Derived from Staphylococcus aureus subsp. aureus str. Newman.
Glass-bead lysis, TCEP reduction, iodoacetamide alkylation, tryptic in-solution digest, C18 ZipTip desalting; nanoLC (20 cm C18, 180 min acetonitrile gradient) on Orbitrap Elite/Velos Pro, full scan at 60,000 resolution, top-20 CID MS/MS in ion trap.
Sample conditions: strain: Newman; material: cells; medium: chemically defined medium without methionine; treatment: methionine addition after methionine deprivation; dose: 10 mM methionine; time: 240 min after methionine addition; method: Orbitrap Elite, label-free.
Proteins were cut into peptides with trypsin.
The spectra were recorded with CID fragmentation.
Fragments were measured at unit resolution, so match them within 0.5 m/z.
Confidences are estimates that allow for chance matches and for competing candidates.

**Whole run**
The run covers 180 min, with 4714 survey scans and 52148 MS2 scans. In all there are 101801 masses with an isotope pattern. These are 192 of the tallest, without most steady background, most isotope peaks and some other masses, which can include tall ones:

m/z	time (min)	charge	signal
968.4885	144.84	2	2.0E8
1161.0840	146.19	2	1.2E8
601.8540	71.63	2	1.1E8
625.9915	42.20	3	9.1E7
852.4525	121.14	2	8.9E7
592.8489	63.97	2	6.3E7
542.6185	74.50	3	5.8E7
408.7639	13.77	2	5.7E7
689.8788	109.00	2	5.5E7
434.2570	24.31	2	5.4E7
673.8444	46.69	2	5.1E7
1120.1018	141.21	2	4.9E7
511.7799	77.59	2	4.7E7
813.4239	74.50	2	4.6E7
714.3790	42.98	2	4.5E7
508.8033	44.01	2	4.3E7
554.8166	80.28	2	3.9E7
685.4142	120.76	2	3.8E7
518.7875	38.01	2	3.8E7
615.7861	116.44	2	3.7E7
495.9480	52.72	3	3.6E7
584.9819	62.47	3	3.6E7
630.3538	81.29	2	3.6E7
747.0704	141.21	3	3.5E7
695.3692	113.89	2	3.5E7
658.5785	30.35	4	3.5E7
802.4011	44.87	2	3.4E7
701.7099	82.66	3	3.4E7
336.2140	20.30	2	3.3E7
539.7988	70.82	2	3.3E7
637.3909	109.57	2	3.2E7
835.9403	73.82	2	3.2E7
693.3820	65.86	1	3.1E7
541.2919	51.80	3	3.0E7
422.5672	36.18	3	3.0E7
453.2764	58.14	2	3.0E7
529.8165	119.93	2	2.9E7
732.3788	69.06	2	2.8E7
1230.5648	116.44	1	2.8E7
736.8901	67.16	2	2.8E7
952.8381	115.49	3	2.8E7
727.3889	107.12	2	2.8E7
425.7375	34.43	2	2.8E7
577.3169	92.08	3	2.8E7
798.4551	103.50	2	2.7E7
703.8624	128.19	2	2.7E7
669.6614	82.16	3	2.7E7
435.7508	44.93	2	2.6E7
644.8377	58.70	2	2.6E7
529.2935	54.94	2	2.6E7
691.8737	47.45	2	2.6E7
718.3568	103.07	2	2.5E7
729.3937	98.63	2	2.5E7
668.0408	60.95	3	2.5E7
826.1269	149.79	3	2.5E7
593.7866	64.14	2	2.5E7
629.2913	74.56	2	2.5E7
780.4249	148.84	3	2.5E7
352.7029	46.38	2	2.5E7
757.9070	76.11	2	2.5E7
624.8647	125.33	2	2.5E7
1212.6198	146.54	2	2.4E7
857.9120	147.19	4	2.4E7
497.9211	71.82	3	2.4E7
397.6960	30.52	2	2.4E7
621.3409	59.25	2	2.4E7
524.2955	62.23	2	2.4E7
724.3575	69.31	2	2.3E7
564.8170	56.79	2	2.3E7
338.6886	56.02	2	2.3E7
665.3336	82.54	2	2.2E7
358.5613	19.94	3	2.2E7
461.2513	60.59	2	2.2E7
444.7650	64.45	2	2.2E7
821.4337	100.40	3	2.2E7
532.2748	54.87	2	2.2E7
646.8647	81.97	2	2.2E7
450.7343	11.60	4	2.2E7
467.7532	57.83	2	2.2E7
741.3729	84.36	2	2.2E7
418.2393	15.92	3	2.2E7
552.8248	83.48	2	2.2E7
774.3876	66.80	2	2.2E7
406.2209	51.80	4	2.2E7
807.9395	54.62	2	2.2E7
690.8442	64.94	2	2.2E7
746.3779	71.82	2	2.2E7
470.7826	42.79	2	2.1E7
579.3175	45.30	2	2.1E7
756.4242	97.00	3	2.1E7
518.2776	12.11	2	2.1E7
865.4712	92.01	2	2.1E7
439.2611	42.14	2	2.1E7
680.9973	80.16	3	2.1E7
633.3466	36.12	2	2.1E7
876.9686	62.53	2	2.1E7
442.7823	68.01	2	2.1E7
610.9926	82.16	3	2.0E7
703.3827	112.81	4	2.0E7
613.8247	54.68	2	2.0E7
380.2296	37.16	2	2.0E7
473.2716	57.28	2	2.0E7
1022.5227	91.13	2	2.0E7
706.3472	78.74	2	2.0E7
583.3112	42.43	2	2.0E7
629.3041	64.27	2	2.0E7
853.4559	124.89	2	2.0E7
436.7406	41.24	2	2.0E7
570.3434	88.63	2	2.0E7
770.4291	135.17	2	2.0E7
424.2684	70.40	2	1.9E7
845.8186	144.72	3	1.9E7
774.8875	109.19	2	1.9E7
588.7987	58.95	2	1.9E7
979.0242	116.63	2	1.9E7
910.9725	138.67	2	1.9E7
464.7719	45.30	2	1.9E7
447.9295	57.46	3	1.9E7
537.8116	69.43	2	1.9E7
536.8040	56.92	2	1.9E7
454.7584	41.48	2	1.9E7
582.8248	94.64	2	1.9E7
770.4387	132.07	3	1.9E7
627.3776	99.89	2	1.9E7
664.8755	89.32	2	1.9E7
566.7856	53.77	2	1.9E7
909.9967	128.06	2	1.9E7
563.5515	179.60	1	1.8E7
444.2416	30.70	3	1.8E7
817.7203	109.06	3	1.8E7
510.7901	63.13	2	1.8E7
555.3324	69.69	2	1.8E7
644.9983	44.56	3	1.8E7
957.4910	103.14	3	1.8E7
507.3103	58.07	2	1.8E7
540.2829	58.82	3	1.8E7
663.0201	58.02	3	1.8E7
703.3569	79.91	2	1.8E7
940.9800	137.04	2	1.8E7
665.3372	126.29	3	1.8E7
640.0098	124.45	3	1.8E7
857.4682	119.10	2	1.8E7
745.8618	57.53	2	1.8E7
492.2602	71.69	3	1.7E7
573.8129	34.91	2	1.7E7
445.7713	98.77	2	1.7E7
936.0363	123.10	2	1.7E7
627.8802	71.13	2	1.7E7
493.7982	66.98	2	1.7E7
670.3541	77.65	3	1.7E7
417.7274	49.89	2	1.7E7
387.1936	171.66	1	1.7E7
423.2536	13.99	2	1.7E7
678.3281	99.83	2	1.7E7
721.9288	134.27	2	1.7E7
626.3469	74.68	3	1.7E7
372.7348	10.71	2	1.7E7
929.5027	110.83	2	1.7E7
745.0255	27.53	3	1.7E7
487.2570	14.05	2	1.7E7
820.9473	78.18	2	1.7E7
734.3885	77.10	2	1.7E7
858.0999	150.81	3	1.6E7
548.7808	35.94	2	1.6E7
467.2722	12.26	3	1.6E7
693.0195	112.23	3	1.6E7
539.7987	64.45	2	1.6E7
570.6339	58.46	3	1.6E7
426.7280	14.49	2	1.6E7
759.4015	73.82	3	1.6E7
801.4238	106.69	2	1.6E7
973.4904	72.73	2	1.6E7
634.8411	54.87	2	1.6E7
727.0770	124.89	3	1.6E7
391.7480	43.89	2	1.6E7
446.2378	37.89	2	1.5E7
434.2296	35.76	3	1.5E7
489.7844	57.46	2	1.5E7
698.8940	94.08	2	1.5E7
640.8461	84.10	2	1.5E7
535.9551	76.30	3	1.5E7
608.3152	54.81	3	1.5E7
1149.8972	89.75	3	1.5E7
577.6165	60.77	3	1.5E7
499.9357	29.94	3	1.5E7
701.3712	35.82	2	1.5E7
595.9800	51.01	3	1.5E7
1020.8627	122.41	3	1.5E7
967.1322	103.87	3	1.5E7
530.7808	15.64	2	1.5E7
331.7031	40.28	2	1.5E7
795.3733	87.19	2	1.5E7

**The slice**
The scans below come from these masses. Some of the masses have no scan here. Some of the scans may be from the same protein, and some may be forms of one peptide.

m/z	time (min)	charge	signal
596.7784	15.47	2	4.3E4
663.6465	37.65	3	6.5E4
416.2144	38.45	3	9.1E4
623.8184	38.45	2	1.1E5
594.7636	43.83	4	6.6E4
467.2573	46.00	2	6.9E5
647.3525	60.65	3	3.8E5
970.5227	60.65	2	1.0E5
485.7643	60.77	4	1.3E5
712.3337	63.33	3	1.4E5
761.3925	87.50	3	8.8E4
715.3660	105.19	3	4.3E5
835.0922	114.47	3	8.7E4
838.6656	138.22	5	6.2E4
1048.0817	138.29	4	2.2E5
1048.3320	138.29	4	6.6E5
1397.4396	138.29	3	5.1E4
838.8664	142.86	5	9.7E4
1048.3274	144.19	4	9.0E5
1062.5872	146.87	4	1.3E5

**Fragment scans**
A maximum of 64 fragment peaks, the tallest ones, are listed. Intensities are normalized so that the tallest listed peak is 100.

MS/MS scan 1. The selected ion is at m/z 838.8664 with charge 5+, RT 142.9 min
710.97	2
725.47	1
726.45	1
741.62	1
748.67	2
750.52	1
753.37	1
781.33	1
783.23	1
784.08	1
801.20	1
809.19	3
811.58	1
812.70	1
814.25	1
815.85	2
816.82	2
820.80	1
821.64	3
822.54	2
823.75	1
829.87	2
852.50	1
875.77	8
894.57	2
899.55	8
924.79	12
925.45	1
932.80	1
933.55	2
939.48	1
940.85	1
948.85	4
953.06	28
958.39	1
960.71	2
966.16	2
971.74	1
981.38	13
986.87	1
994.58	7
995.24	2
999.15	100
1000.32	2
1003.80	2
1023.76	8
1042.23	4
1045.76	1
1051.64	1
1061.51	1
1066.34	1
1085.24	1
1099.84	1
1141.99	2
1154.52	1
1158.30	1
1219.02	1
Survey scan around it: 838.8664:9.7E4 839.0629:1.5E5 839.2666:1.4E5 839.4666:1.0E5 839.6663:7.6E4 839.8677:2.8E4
Fragment assignments: 710.97 (y12^2), 875.77 (y23^3), 1003.80 (y27^3)
Sequence: VVAILTGNGLKDPDTAISLLDNPIKPLPNDKDSIIDYIK isolated at M+1 - less likely; VVAILTGN[Deamidated]GLKDPDTAISLLDNPIKPLPNDKDSIIDYIK - less likely

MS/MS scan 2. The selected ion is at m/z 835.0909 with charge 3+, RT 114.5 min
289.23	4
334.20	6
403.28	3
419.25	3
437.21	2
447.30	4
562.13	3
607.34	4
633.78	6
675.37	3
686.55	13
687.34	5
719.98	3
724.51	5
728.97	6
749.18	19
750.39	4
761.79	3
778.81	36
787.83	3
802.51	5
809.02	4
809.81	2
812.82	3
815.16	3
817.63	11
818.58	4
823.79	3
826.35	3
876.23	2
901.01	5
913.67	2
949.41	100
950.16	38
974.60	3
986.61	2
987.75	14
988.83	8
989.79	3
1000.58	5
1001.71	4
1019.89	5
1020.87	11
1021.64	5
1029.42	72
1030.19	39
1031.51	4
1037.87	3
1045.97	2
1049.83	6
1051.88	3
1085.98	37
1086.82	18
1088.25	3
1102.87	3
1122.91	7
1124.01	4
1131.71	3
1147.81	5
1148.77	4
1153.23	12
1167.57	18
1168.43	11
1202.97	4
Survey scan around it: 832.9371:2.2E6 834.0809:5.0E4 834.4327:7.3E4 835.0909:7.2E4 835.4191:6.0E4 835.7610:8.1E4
Fragment assignments: 913.67 (y8), 1000.58 (y9 +S), 1147.81 (y10 +F), 949.41 (y16^2), 1029.42 (y17^2 +C[Carbamidomethyl]), 1085.98 (y18^2 +L), 1167.57 (y19^2 +Y), 778.81 (y19^3), 334.20 (b3 +VAY), 447.30 (b4 +L), 607.34 (b5 +C[Carbamidomethyl]), 686.55 (y17^3 or b6-18), 1001.71 (y9+i), 1148.77 (y10+i)
Sequence: VAYLC[Carbamidomethyl]PNC[Carbamidomethyl]QHIFSPSLWAVIK - highly likely

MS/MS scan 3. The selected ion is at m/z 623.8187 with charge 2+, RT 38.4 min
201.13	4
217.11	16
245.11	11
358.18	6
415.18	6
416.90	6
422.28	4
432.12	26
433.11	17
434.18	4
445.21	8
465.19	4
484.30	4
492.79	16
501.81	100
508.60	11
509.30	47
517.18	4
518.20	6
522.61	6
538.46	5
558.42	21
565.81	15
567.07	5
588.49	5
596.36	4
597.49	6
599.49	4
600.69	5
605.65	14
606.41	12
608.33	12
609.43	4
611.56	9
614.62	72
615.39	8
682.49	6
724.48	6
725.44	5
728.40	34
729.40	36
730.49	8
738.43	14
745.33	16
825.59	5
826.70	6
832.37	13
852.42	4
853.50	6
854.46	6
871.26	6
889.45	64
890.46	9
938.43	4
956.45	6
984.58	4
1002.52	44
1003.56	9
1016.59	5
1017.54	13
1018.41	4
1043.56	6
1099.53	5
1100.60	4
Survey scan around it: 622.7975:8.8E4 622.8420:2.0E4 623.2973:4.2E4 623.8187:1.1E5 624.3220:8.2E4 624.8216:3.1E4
Fragment assignments: 422.28 (y4), 509.30 (y5 +S), 608.33 (y6 +V), 745.33 (y7 +H), 832.37 (y8 +S), 416.90 (y8^2), 889.45 (y9 +G), 445.21 (y9^2), 1002.52 (y10 +L), 501.81 (y10^2), 558.42 (y11^2 +L), 245.11 (b2 +ML), 358.18 (b3 +L), 415.18 (b4 +G), 738.43 (b7 +SHV), 825.59 (b8 +S), 956.45 (b9 +M), 1043.56 (b10 +S), 728.40 (y7-17), 984.58 (y10-18), 492.79 (y10-18^2), 484.30 (b5-18), 938.43 (b9-18), 217.11 (a2), 614.62 (prec-18^2), 609.43 (y6+i), 890.46 (y9+i), 1003.56 (y10+i)
Sequence: MLLGSHVSMSGK - almost certain

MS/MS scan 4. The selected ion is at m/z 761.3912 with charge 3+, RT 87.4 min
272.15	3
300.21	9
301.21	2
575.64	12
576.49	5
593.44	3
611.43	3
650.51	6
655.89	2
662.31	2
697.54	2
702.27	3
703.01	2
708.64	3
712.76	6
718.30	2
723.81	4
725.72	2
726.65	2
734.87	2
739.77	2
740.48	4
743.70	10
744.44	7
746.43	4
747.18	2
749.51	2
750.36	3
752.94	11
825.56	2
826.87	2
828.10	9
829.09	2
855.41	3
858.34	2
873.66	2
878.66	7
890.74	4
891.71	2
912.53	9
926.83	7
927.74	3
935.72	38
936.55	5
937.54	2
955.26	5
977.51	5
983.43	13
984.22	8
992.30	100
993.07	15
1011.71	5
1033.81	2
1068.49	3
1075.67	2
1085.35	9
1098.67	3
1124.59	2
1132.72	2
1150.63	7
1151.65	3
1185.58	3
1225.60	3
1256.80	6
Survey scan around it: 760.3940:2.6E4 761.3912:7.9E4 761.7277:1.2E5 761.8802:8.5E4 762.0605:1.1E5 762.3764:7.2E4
Fragment assignments: 1150.63 (y11), 575.64 (y11^2), 746.43 (y14^2 +NQV), 828.10 (y15^2 +Y), 878.66 (y16^2 +T), 935.72 (y17^2 +N), 992.30 (y18^2 +I), 1085.35 (y19^2 +W), 300.21 (b2 +IW), 743.70 (b13^2), 1068.49 (b19^2), 272.15 (a2), 983.43 (y18-18^2 or y18-17^2), 1151.65 (y11+i)
Sequence: IWINTYNQVPEGAPFGGYKK - highly likely

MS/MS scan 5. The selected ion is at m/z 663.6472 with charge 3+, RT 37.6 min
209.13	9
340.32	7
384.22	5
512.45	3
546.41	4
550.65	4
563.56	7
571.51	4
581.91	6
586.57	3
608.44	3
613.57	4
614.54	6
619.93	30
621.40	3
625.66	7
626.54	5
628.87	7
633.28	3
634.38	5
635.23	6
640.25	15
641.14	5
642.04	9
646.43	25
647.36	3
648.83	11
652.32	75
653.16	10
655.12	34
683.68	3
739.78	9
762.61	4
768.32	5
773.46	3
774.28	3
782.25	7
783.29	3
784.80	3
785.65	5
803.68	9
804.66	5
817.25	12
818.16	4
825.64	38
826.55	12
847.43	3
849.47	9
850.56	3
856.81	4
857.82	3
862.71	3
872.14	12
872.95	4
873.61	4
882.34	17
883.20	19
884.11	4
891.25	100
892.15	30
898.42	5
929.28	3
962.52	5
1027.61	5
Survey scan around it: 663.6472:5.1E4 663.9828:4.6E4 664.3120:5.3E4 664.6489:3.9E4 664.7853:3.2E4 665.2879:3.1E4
Fragment assignments: 384.22 (y3 +HNN), 512.45 (y4 +Q), 762.61 (y6 +HI), 849.47 (y7 +S), 962.52 (y8 +I), 546.41 (y9^2 +E), 825.64 (y14^2), 891.25 (y15^2 +M), 209.13 (b2 +AH), 340.32 (b3 +M), 898.42 (b8), 1027.61 (b9 +E), 614.54 (b11^2 +IS), 739.78 (b13^2 +HI), 803.68 (b14^2 +Q), 872.14 (b15^2 +H), 929.28 (b16^2 +N), 619.93 (b16^3), 882.34 (y15-18^2 or y15-17^2), 850.56 (y7+i)
Sequence: AHMSTEQLEISHIQHNN - almost certain

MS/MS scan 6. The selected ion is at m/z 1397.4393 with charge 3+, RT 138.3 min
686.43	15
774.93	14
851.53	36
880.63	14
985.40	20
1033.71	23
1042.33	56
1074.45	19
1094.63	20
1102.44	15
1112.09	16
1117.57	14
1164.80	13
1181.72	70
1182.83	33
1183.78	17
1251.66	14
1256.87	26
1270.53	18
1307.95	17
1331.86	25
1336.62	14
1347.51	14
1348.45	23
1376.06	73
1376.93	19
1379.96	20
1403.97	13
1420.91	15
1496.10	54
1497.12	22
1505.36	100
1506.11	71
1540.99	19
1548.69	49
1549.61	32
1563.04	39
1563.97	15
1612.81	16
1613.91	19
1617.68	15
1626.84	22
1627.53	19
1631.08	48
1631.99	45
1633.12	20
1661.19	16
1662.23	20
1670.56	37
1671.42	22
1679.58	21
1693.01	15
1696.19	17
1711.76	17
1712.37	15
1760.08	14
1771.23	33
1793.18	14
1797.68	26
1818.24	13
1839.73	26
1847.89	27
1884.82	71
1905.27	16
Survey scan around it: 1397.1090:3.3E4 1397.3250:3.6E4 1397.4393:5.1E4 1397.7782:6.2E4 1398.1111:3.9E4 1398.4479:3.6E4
Fragment assignments: 851.53 (y7), 1094.63 (y9 +KD), 1760.08 (y15), 1505.36 (y27^2), 1563.04 (y28^2 +D), 1042.33 (y28^3), 1626.84 (y29^2 +K), 1711.76 (y31^2 +GL), 1797.68 (y33^2 +GN), 1847.89 (y34^2 +T), 1307.95 (y36^3 +IL), 1181.72 (b12), 1548.69 (b30^2), 1612.81 (b31^2 +K), 1670.56 (b32^2 +D), 1884.82 (b36^2), 1613.91 (y14-18), 1818.24 (b35-18^2), 1256.87 (y22^2 or b36^3), 1182.83 (b12+i)
Sequence: VVAILTGNGLKDPDTAISLLDNPIKPLPN[Deamidated]DKDSIIDYIK - about even; VVAILTGNGLKDPDTAISLLDN[Deamidated]PIKPLPNDKDSIIDYIK - less likely

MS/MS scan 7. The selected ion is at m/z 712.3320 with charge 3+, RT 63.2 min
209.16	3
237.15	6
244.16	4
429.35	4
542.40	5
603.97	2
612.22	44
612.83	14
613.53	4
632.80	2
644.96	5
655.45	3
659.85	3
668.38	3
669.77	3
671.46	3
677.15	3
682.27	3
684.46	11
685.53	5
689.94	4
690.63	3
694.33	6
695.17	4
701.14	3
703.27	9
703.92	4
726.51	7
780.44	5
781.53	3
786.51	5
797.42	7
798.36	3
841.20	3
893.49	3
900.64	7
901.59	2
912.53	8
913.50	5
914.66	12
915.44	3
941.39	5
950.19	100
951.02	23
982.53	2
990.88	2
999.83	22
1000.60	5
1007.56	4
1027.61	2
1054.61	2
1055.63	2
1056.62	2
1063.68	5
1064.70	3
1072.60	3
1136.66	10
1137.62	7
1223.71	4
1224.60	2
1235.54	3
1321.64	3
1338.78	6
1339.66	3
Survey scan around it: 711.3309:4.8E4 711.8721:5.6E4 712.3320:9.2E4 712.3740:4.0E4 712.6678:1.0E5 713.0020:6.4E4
Fragment assignments: 244.16 (y2 +PK), 429.35 (y4 +GK), 542.40 (y5 +L), 671.46 (y6 +E), 786.51 (y7 +D), 900.64 (y8 +N), 1063.68 (y9 +Y), 1223.71 (y10 +C[Carbamidomethyl]), 612.22 (y10^2), 1338.78 (y11 +D), 726.51 (y12^2 +I), 841.20 (y14^2 +ND), 914.66 (y15^2 +F), 950.19 (y16^2 +A), 999.83 (y17^2 +V), 237.15 (b2 +HV), 684.46 (b6), 912.53 (b8 +ID), 1072.60 (b9 +C[Carbamidomethyl]), 1235.54 (b10 +Y), 780.44 (b7-17), 209.16 (a2), 685.53 (b6+i), 781.53 (b7-17+i), 901.59 (y8+i), 913.50 (b8+i), 1064.70 (y9+i), 1224.60 (y10+i), 1339.66 (y11+i)
Sequence: HVAFNDIDC[Carbamidomethyl]YNDELGKPK - almost certain

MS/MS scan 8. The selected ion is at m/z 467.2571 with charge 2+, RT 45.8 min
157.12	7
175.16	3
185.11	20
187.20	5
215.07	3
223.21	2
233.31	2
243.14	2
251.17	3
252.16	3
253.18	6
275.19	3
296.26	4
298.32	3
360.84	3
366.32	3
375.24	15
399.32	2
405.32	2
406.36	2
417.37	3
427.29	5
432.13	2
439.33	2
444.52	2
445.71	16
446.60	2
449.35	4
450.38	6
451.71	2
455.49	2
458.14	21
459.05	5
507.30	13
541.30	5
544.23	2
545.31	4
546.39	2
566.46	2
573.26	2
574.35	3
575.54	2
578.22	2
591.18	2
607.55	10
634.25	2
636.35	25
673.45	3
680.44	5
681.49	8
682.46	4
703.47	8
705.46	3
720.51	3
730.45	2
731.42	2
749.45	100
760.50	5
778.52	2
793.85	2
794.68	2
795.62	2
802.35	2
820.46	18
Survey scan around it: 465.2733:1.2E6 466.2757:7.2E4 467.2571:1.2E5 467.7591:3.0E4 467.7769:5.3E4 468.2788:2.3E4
Fragment assignments: 275.19 (y3 +AGK), 507.30 (y5 +TM), 636.35 (y6 +E), 749.45 (y7 +L), 375.24 (y7^2), 820.46 (y8 +A), 185.11 (b2 +IA), 298.32 (b3 +L), 427.29 (b4 +E), 730.45 (b7 +TMA), 187.20 (y2-17), 157.12 (a2), 458.14 (prec-18^2)
Sequence: IALETMAGK - almost certain

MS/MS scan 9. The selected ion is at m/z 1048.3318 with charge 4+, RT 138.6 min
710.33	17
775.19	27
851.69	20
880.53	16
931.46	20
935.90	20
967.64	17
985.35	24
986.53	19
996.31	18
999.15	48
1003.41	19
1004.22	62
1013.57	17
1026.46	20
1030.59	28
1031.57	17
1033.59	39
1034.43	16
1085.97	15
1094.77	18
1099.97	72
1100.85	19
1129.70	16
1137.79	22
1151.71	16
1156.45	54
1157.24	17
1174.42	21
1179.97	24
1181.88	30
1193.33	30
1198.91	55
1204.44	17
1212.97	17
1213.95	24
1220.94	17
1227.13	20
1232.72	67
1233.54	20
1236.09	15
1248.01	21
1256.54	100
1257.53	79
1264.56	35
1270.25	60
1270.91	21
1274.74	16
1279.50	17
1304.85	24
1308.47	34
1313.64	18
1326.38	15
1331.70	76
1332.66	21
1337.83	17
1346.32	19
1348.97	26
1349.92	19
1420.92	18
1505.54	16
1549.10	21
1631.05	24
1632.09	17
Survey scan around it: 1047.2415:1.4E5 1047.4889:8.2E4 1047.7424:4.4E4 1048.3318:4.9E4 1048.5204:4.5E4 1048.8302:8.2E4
Fragment assignments: 851.69 (y7), 1094.77 (y9 +KD), 1099.97 (y19^2), 1156.45 (y20^2 +L), 1256.54 (y22^2 +SL), 1313.64 (y23^2 +I), 1505.54 (y27^2), 1004.22 (y27^3), 1198.91 (y33^3), 1232.72 (y34^3 +T), 1270.25 (y35^3 +L), 1331.70 (y37^3 +AI), 1181.88 (b12), 1549.10 (b30^2), 1348.97 (y24^2 or b38^3)
Sequence: VVAILTGNGLKDPDTAISLLDNPIKPLPN[Deamidated]DKDSIIDYIK - less likely; VVAILTGNGLKDPDTAISLLDN[Deamidated]PIKPLPNDKDSIIDYIK - less likely; VVAILTGNGLKDPDTAISLLDNPIKPLPNDKDSIIDYIK isolated at M+1 - less likely

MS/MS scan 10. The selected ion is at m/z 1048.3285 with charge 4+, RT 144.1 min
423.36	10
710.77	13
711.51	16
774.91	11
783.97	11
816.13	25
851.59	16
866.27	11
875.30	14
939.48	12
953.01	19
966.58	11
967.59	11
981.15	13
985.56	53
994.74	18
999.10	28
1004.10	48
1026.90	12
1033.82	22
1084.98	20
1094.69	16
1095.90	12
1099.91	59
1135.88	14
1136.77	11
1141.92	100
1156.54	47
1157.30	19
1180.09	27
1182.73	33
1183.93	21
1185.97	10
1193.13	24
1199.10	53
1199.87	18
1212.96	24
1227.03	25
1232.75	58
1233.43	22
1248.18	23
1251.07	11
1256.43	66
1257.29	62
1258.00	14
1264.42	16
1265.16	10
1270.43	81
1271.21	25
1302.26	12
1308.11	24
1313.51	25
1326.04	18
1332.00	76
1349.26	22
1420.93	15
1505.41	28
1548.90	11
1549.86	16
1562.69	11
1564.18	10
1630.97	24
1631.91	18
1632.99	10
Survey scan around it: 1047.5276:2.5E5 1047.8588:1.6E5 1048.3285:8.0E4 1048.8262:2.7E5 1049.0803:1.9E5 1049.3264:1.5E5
Fragment assignments: 423.36 (y3 +YIK), 851.59 (y7), 966.58 (y8 +D), 1094.69 (y9 +K), 711.51 (y12^2 +PN[Deamidated]D), 985.56 (y17^2), 1099.91 (y19^2 +DN), 1156.54 (y20^2 +L), 1256.43 (y22^2 +SL), 1313.51 (y23^2 +I), 1505.41 (y27^2), 1004.10 (y27^3), 1562.69 (y28^2 +D), 1141.92 (y31^3 +GLK), 1199.10 (y33^3 +GN), 1232.75 (y34^3 +T), 1270.43 (y35^3 +L), 994.74 (b29^3), 1548.90 (b30^2 or b16-17)
Sequence: VVAILTGNGLKDPDTAISLLDNPIKPLPN[Deamidated]DKDSIIDYIK - less likely; VVAILTGN[Deamidated]GLKDPDTAISLLDNPIKPLPNDKDSIIDYIK - less likely; VVAILTGNGLKDPDTAISLLDN[Deamidated]PIKPLPNDKDSIIDYIK - less likely

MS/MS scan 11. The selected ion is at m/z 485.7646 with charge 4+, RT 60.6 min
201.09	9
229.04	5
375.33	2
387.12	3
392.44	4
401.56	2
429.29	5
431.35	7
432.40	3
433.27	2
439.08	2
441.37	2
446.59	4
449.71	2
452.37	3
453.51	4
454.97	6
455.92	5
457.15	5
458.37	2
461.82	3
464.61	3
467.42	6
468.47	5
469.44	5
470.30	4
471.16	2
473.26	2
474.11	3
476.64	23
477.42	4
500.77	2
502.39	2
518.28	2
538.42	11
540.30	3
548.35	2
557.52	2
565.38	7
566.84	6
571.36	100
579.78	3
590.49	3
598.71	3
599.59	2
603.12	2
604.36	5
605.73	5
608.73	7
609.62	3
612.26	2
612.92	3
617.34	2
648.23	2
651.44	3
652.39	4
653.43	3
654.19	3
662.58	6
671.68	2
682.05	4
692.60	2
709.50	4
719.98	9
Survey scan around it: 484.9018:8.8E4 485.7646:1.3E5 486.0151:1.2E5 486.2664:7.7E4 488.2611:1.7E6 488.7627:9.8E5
Fragment assignments: 431.35 (y4), 502.39 (y5 +A), 617.34 (y6 +D), 538.42 (y17^3), 571.36 (y18^3 +V), 229.04 (b2 +DI), 719.98 (b15^2), 201.09 (a2)
Sequence: DIVLHPGAHVGAGVDAGINK - almost certain

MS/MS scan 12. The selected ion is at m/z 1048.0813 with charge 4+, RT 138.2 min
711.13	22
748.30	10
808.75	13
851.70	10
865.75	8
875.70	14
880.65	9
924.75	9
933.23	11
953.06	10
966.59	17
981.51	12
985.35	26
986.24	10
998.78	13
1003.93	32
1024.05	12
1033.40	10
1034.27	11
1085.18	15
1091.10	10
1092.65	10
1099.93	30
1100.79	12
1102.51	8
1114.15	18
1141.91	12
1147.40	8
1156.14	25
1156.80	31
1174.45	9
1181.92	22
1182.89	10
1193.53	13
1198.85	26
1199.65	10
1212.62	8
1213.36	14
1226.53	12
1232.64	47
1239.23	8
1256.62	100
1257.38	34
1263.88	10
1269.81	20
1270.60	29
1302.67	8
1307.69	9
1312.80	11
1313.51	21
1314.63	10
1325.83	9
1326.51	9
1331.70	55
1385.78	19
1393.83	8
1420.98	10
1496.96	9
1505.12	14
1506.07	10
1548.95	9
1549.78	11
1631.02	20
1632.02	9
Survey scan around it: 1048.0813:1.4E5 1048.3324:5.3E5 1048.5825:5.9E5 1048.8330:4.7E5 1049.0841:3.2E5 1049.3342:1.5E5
Fragment assignments: 851.70 (y7), 966.59 (y8 +D), 1420.98 (y12), 711.13 (y12^2), 1631.02 (y14 +PL), 985.35 (y17^2 +PIK), 1099.93 (y19^2 +DN), 1156.14 (y20^2 +L), 1312.80 (y23^2 +ISL), 933.23 (y25^3 +TA), 1505.12 (y27^2 +PD), 1003.93 (y27^3), 1307.69 (y36^3), 1181.92 (b12), 1393.83 (b14 +PD), 748.30 (b15^2 +T), 1385.78 (b27^2), 1147.40 (y20-18^2), 1102.51 (b22-18^2), 1256.62 (y22^2 or b36^3), 1182.89 (b12+i), 1632.02 (y14+i)
Sequence: VVAILTGNGLKDPDTAISLLDNPIKPLPNDKDSIIDYIK - highly likely

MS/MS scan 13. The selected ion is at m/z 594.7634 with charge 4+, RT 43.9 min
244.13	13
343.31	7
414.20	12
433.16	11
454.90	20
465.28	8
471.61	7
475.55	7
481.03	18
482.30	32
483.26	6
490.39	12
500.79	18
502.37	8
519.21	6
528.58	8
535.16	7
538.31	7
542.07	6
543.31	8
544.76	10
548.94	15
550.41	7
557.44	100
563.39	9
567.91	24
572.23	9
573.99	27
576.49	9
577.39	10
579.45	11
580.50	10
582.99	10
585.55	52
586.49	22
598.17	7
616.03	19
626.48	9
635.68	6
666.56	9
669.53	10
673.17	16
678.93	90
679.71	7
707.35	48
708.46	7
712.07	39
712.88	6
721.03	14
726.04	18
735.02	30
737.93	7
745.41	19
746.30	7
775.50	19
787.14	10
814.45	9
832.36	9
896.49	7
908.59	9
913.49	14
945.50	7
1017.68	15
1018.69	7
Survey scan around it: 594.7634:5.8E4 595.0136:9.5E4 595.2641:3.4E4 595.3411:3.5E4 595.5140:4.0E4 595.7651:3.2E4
Fragment assignments: 244.13 (y2 +PK), 343.31 (y3 +V), 585.55 (y5 +IE), 745.41 (y6 +C[Carbamidomethyl]), 908.59 (y7 +Y), 454.90 (y7^2), 573.99 (y9^2 +TH), 787.14 (y12^2 +C[Carbamidomethyl]HE), 433.16 (b3 +RFE), 616.03 (b9^2), 666.56 (b10^2 +T), 735.02 (b11^2 +H), 490.39 (b11^3), 544.76 (b12^3 +Y), 896.49 (b13^2 +C[Carbamidomethyl]), 1017.68 (b15^2 +IE), 678.93 (b15^3), 712.07 (b16^3 +V), 726.04 (b11-18^2), 586.49 (y5+i), 746.30 (y6+i)
Sequence: RFEC[Carbamidomethyl]PNC[Carbamidomethyl]HETHYC[Carbamidomethyl]IEVPK - almost certain

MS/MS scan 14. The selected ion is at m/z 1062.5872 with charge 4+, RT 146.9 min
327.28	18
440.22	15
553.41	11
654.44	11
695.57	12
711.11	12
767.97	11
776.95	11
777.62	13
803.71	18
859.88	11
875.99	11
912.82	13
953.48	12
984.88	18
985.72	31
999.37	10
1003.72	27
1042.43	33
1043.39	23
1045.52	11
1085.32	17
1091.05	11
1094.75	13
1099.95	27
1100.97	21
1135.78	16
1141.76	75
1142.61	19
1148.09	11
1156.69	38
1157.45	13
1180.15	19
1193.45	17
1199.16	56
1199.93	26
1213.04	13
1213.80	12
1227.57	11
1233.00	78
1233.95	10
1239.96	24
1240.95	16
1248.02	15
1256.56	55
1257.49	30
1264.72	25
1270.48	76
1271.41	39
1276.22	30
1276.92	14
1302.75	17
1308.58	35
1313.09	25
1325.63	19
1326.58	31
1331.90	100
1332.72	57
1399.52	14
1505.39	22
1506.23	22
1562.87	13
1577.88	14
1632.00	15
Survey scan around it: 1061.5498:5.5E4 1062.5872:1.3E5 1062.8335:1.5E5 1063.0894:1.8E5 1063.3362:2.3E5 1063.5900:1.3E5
Fragment assignments: 1094.75 (y9), 711.11 (y12^2 +PND), 1099.95 (y19^2), 1213.04 (y21^2 +LL), 1256.56 (y22^2 +S), 1313.09 (y23^2 +I), 1003.72 (y27^3), 1141.76 (y30^3 +LK[Carboxymethyl]D), 654.44 (b7), 776.95 (b15^2), 912.82 (b18^2 +AIS)
Sequence: VVAILTGNGLK[Carboxymethyl]DPDTAISLLDNPIKPLPNDKDSIIDYIK - less likely

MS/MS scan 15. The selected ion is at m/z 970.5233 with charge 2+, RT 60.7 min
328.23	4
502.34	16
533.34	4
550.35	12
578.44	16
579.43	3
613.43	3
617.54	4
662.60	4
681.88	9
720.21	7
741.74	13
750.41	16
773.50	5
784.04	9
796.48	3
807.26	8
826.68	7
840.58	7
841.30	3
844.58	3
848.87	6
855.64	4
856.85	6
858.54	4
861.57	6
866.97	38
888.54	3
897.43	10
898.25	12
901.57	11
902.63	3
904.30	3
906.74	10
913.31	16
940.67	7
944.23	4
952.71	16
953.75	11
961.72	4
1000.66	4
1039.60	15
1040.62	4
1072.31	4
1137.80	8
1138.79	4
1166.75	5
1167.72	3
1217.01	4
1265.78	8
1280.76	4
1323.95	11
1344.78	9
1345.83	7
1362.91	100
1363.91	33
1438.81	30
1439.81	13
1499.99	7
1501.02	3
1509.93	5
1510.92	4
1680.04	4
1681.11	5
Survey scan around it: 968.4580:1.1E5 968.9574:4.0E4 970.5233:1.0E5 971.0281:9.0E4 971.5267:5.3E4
Fragment assignments: 502.34 (y5), 617.54 (y6 +D), 773.50 (y8 +GV), 844.58 (y9 +A), 901.57 (y10 +G), 1000.66 (y11 +V), 1137.80 (y12 +H), 1265.78 (y14 +GA), 1362.91 (y15 +P), 681.88 (y15^2), 1499.99 (y16 +H), 750.41 (y16^2), 807.26 (y17^2 +L), 856.85 (y18^2 +V), 913.31 (y19^2 +I), 328.23 (b3 +DIV), 578.44 (b5 +LH), 940.67 (b9), 1039.60 (b10 +V), 1323.95 (b14), 1438.81 (b15 +D), 1509.93 (b16 +A), 784.04 (b17^2 +G), 1680.04 (b18 +I), 897.43 (b19^2 +N), 826.68 (y9-18), 1344.78 (y15-18), 741.74 (y16-18^2), 550.35 (a5), 961.72 (prec-18^2), 579.43 (b5+i), 902.63 (y10+i), 1040.62 (b10+i), 1138.79 (y12+i), 1363.91 (y15+i), 1439.81 (b15+i), 1501.02 (y16+i), 1510.92 (b16+i), 1681.11 (b18+i)
Sequence: DIVLHPGAHVGAGVDAGINK - almost certain

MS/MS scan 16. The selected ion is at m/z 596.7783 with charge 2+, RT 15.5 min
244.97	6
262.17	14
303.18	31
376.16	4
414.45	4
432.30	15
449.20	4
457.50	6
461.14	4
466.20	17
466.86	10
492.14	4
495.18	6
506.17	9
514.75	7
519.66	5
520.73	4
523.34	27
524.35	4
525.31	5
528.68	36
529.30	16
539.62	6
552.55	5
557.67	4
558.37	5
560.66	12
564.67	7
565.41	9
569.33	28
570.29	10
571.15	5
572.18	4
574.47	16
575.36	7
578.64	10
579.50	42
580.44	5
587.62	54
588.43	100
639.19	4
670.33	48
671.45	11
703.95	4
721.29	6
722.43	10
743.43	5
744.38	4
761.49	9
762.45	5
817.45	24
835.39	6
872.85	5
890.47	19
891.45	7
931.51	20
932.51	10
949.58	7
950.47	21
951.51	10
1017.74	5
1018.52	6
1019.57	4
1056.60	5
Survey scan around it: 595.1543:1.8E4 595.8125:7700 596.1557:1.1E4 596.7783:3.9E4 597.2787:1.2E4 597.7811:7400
Fragment assignments: 303.18 (y2 +QR), 432.30 (y3 +E), 569.33 (y4 +H), 670.33 (y5 +T), 817.45 (y6 +F), 931.51 (y7 +N), 466.20 (y7^2), 262.17 (b2 +FN), 376.16 (b3 +N), 761.49 (b6 +FTH), 890.47 (b7 +E), 1018.52 (b8 +Q), 506.17 (b4-17), 743.43 (b6-18), 523.34 (b4 or y8^2), 587.62 (prec-18^2), 570.29 (y4+i), 671.45 (y5+i), 762.45 (b6+i), 891.45 (b7+i), 932.51 (y7+i), 1019.57 (b8+i)
Sequence: FNNFTHEQR - almost certain

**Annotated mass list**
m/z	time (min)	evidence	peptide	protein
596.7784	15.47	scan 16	FNNFTHEQR	acpS
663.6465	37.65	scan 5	AHMSTEQLEISHIQHNN	Transcriptional regulator MerR family protein (A0A0H3KF31)
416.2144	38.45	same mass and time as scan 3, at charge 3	MLLGSHVSMSGK	nfo
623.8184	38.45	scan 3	MLLGSHVSMSGK	nfo
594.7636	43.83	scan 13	RFEC[Carbamidomethyl]PNC[Carbamidomethyl]HETHYC[Carbamidomethyl]IEVPK	Transcriptional regulator MerR family protein (A0A0H3KF31)
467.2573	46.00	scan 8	IALETMAGK	nfo
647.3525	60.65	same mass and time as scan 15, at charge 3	DIVLHPGAHVGAGVDAGINK	nfo
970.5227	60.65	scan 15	DIVLHPGAHVGAGVDAGINK	nfo
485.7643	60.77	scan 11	DIVLHPGAHVGAGVDAGINK	nfo
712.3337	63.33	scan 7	HVAFNDIDC[Carbamidomethyl]YNDELGKPK	acpS
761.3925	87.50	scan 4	IWINTYNQVPEGAPFGGYKK	aldA
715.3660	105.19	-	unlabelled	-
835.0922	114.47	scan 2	VAYLC[Carbamidomethyl]PNC[Carbamidomethyl]QHIFSPSLWAVIK	Transcriptional regulator MerR family protein (A0A0H3KF31)
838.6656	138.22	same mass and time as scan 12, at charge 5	VVAILTGNGLKDPDTAISLLDNPIKPLPNDKDSIIDYIK	thrC
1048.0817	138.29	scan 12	VVAILTGNGLKDPDTAISLLDNPIKPLPNDKDSIIDYIK	thrC
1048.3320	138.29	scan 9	VVAILTGNGLKDPDTAISLLDNPIKPLPN[Deamidated]DKDSIIDYIK (only a guess)	thrC, if the peptide is right
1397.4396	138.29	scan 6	VVAILTGNGLKDPDTAISLLDNPIKPLPN[Deamidated]DKDSIIDYIK (uncertain)	thrC, if the peptide is right
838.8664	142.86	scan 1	VVAILTGNGLKDPDTAISLLDNPIKPLPNDKDSIIDYIK isolated at M+1 (only a guess)	thrC, if the peptide is right
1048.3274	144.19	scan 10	VVAILTGNGLKDPDTAISLLDNPIKPLPN[Deamidated]DKDSIIDYIK (only a guess)	thrC, if the peptide is right
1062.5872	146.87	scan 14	VVAILTGNGLK[Carboxymethyl]DPDTAISLLDNPIKPLPNDKDSIIDYIK (only a guess)	thrC, if the peptide is right

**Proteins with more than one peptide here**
- Scans 2, 5 and 13: 3 peptides of Transcriptional regulator MerR family protein (NWMN_2404, A0A0H3KF31). These scans cover residues 191-211 and 220-254 of its 254 residues.
- Scans 3, 8, 11 and 15: 3 peptides of Probable endonuclease 4 (nfo, A6QHA0). These scans cover residues 1-12, 105-124 and 141-149 of its 296 residues.
- Scans 7 and 16: 2 peptides of Holo-[acyl-carrier-protein] synthase (acpS, A6QIR6). These scans cover residues 38-46 and 72-89 of its 119 residues.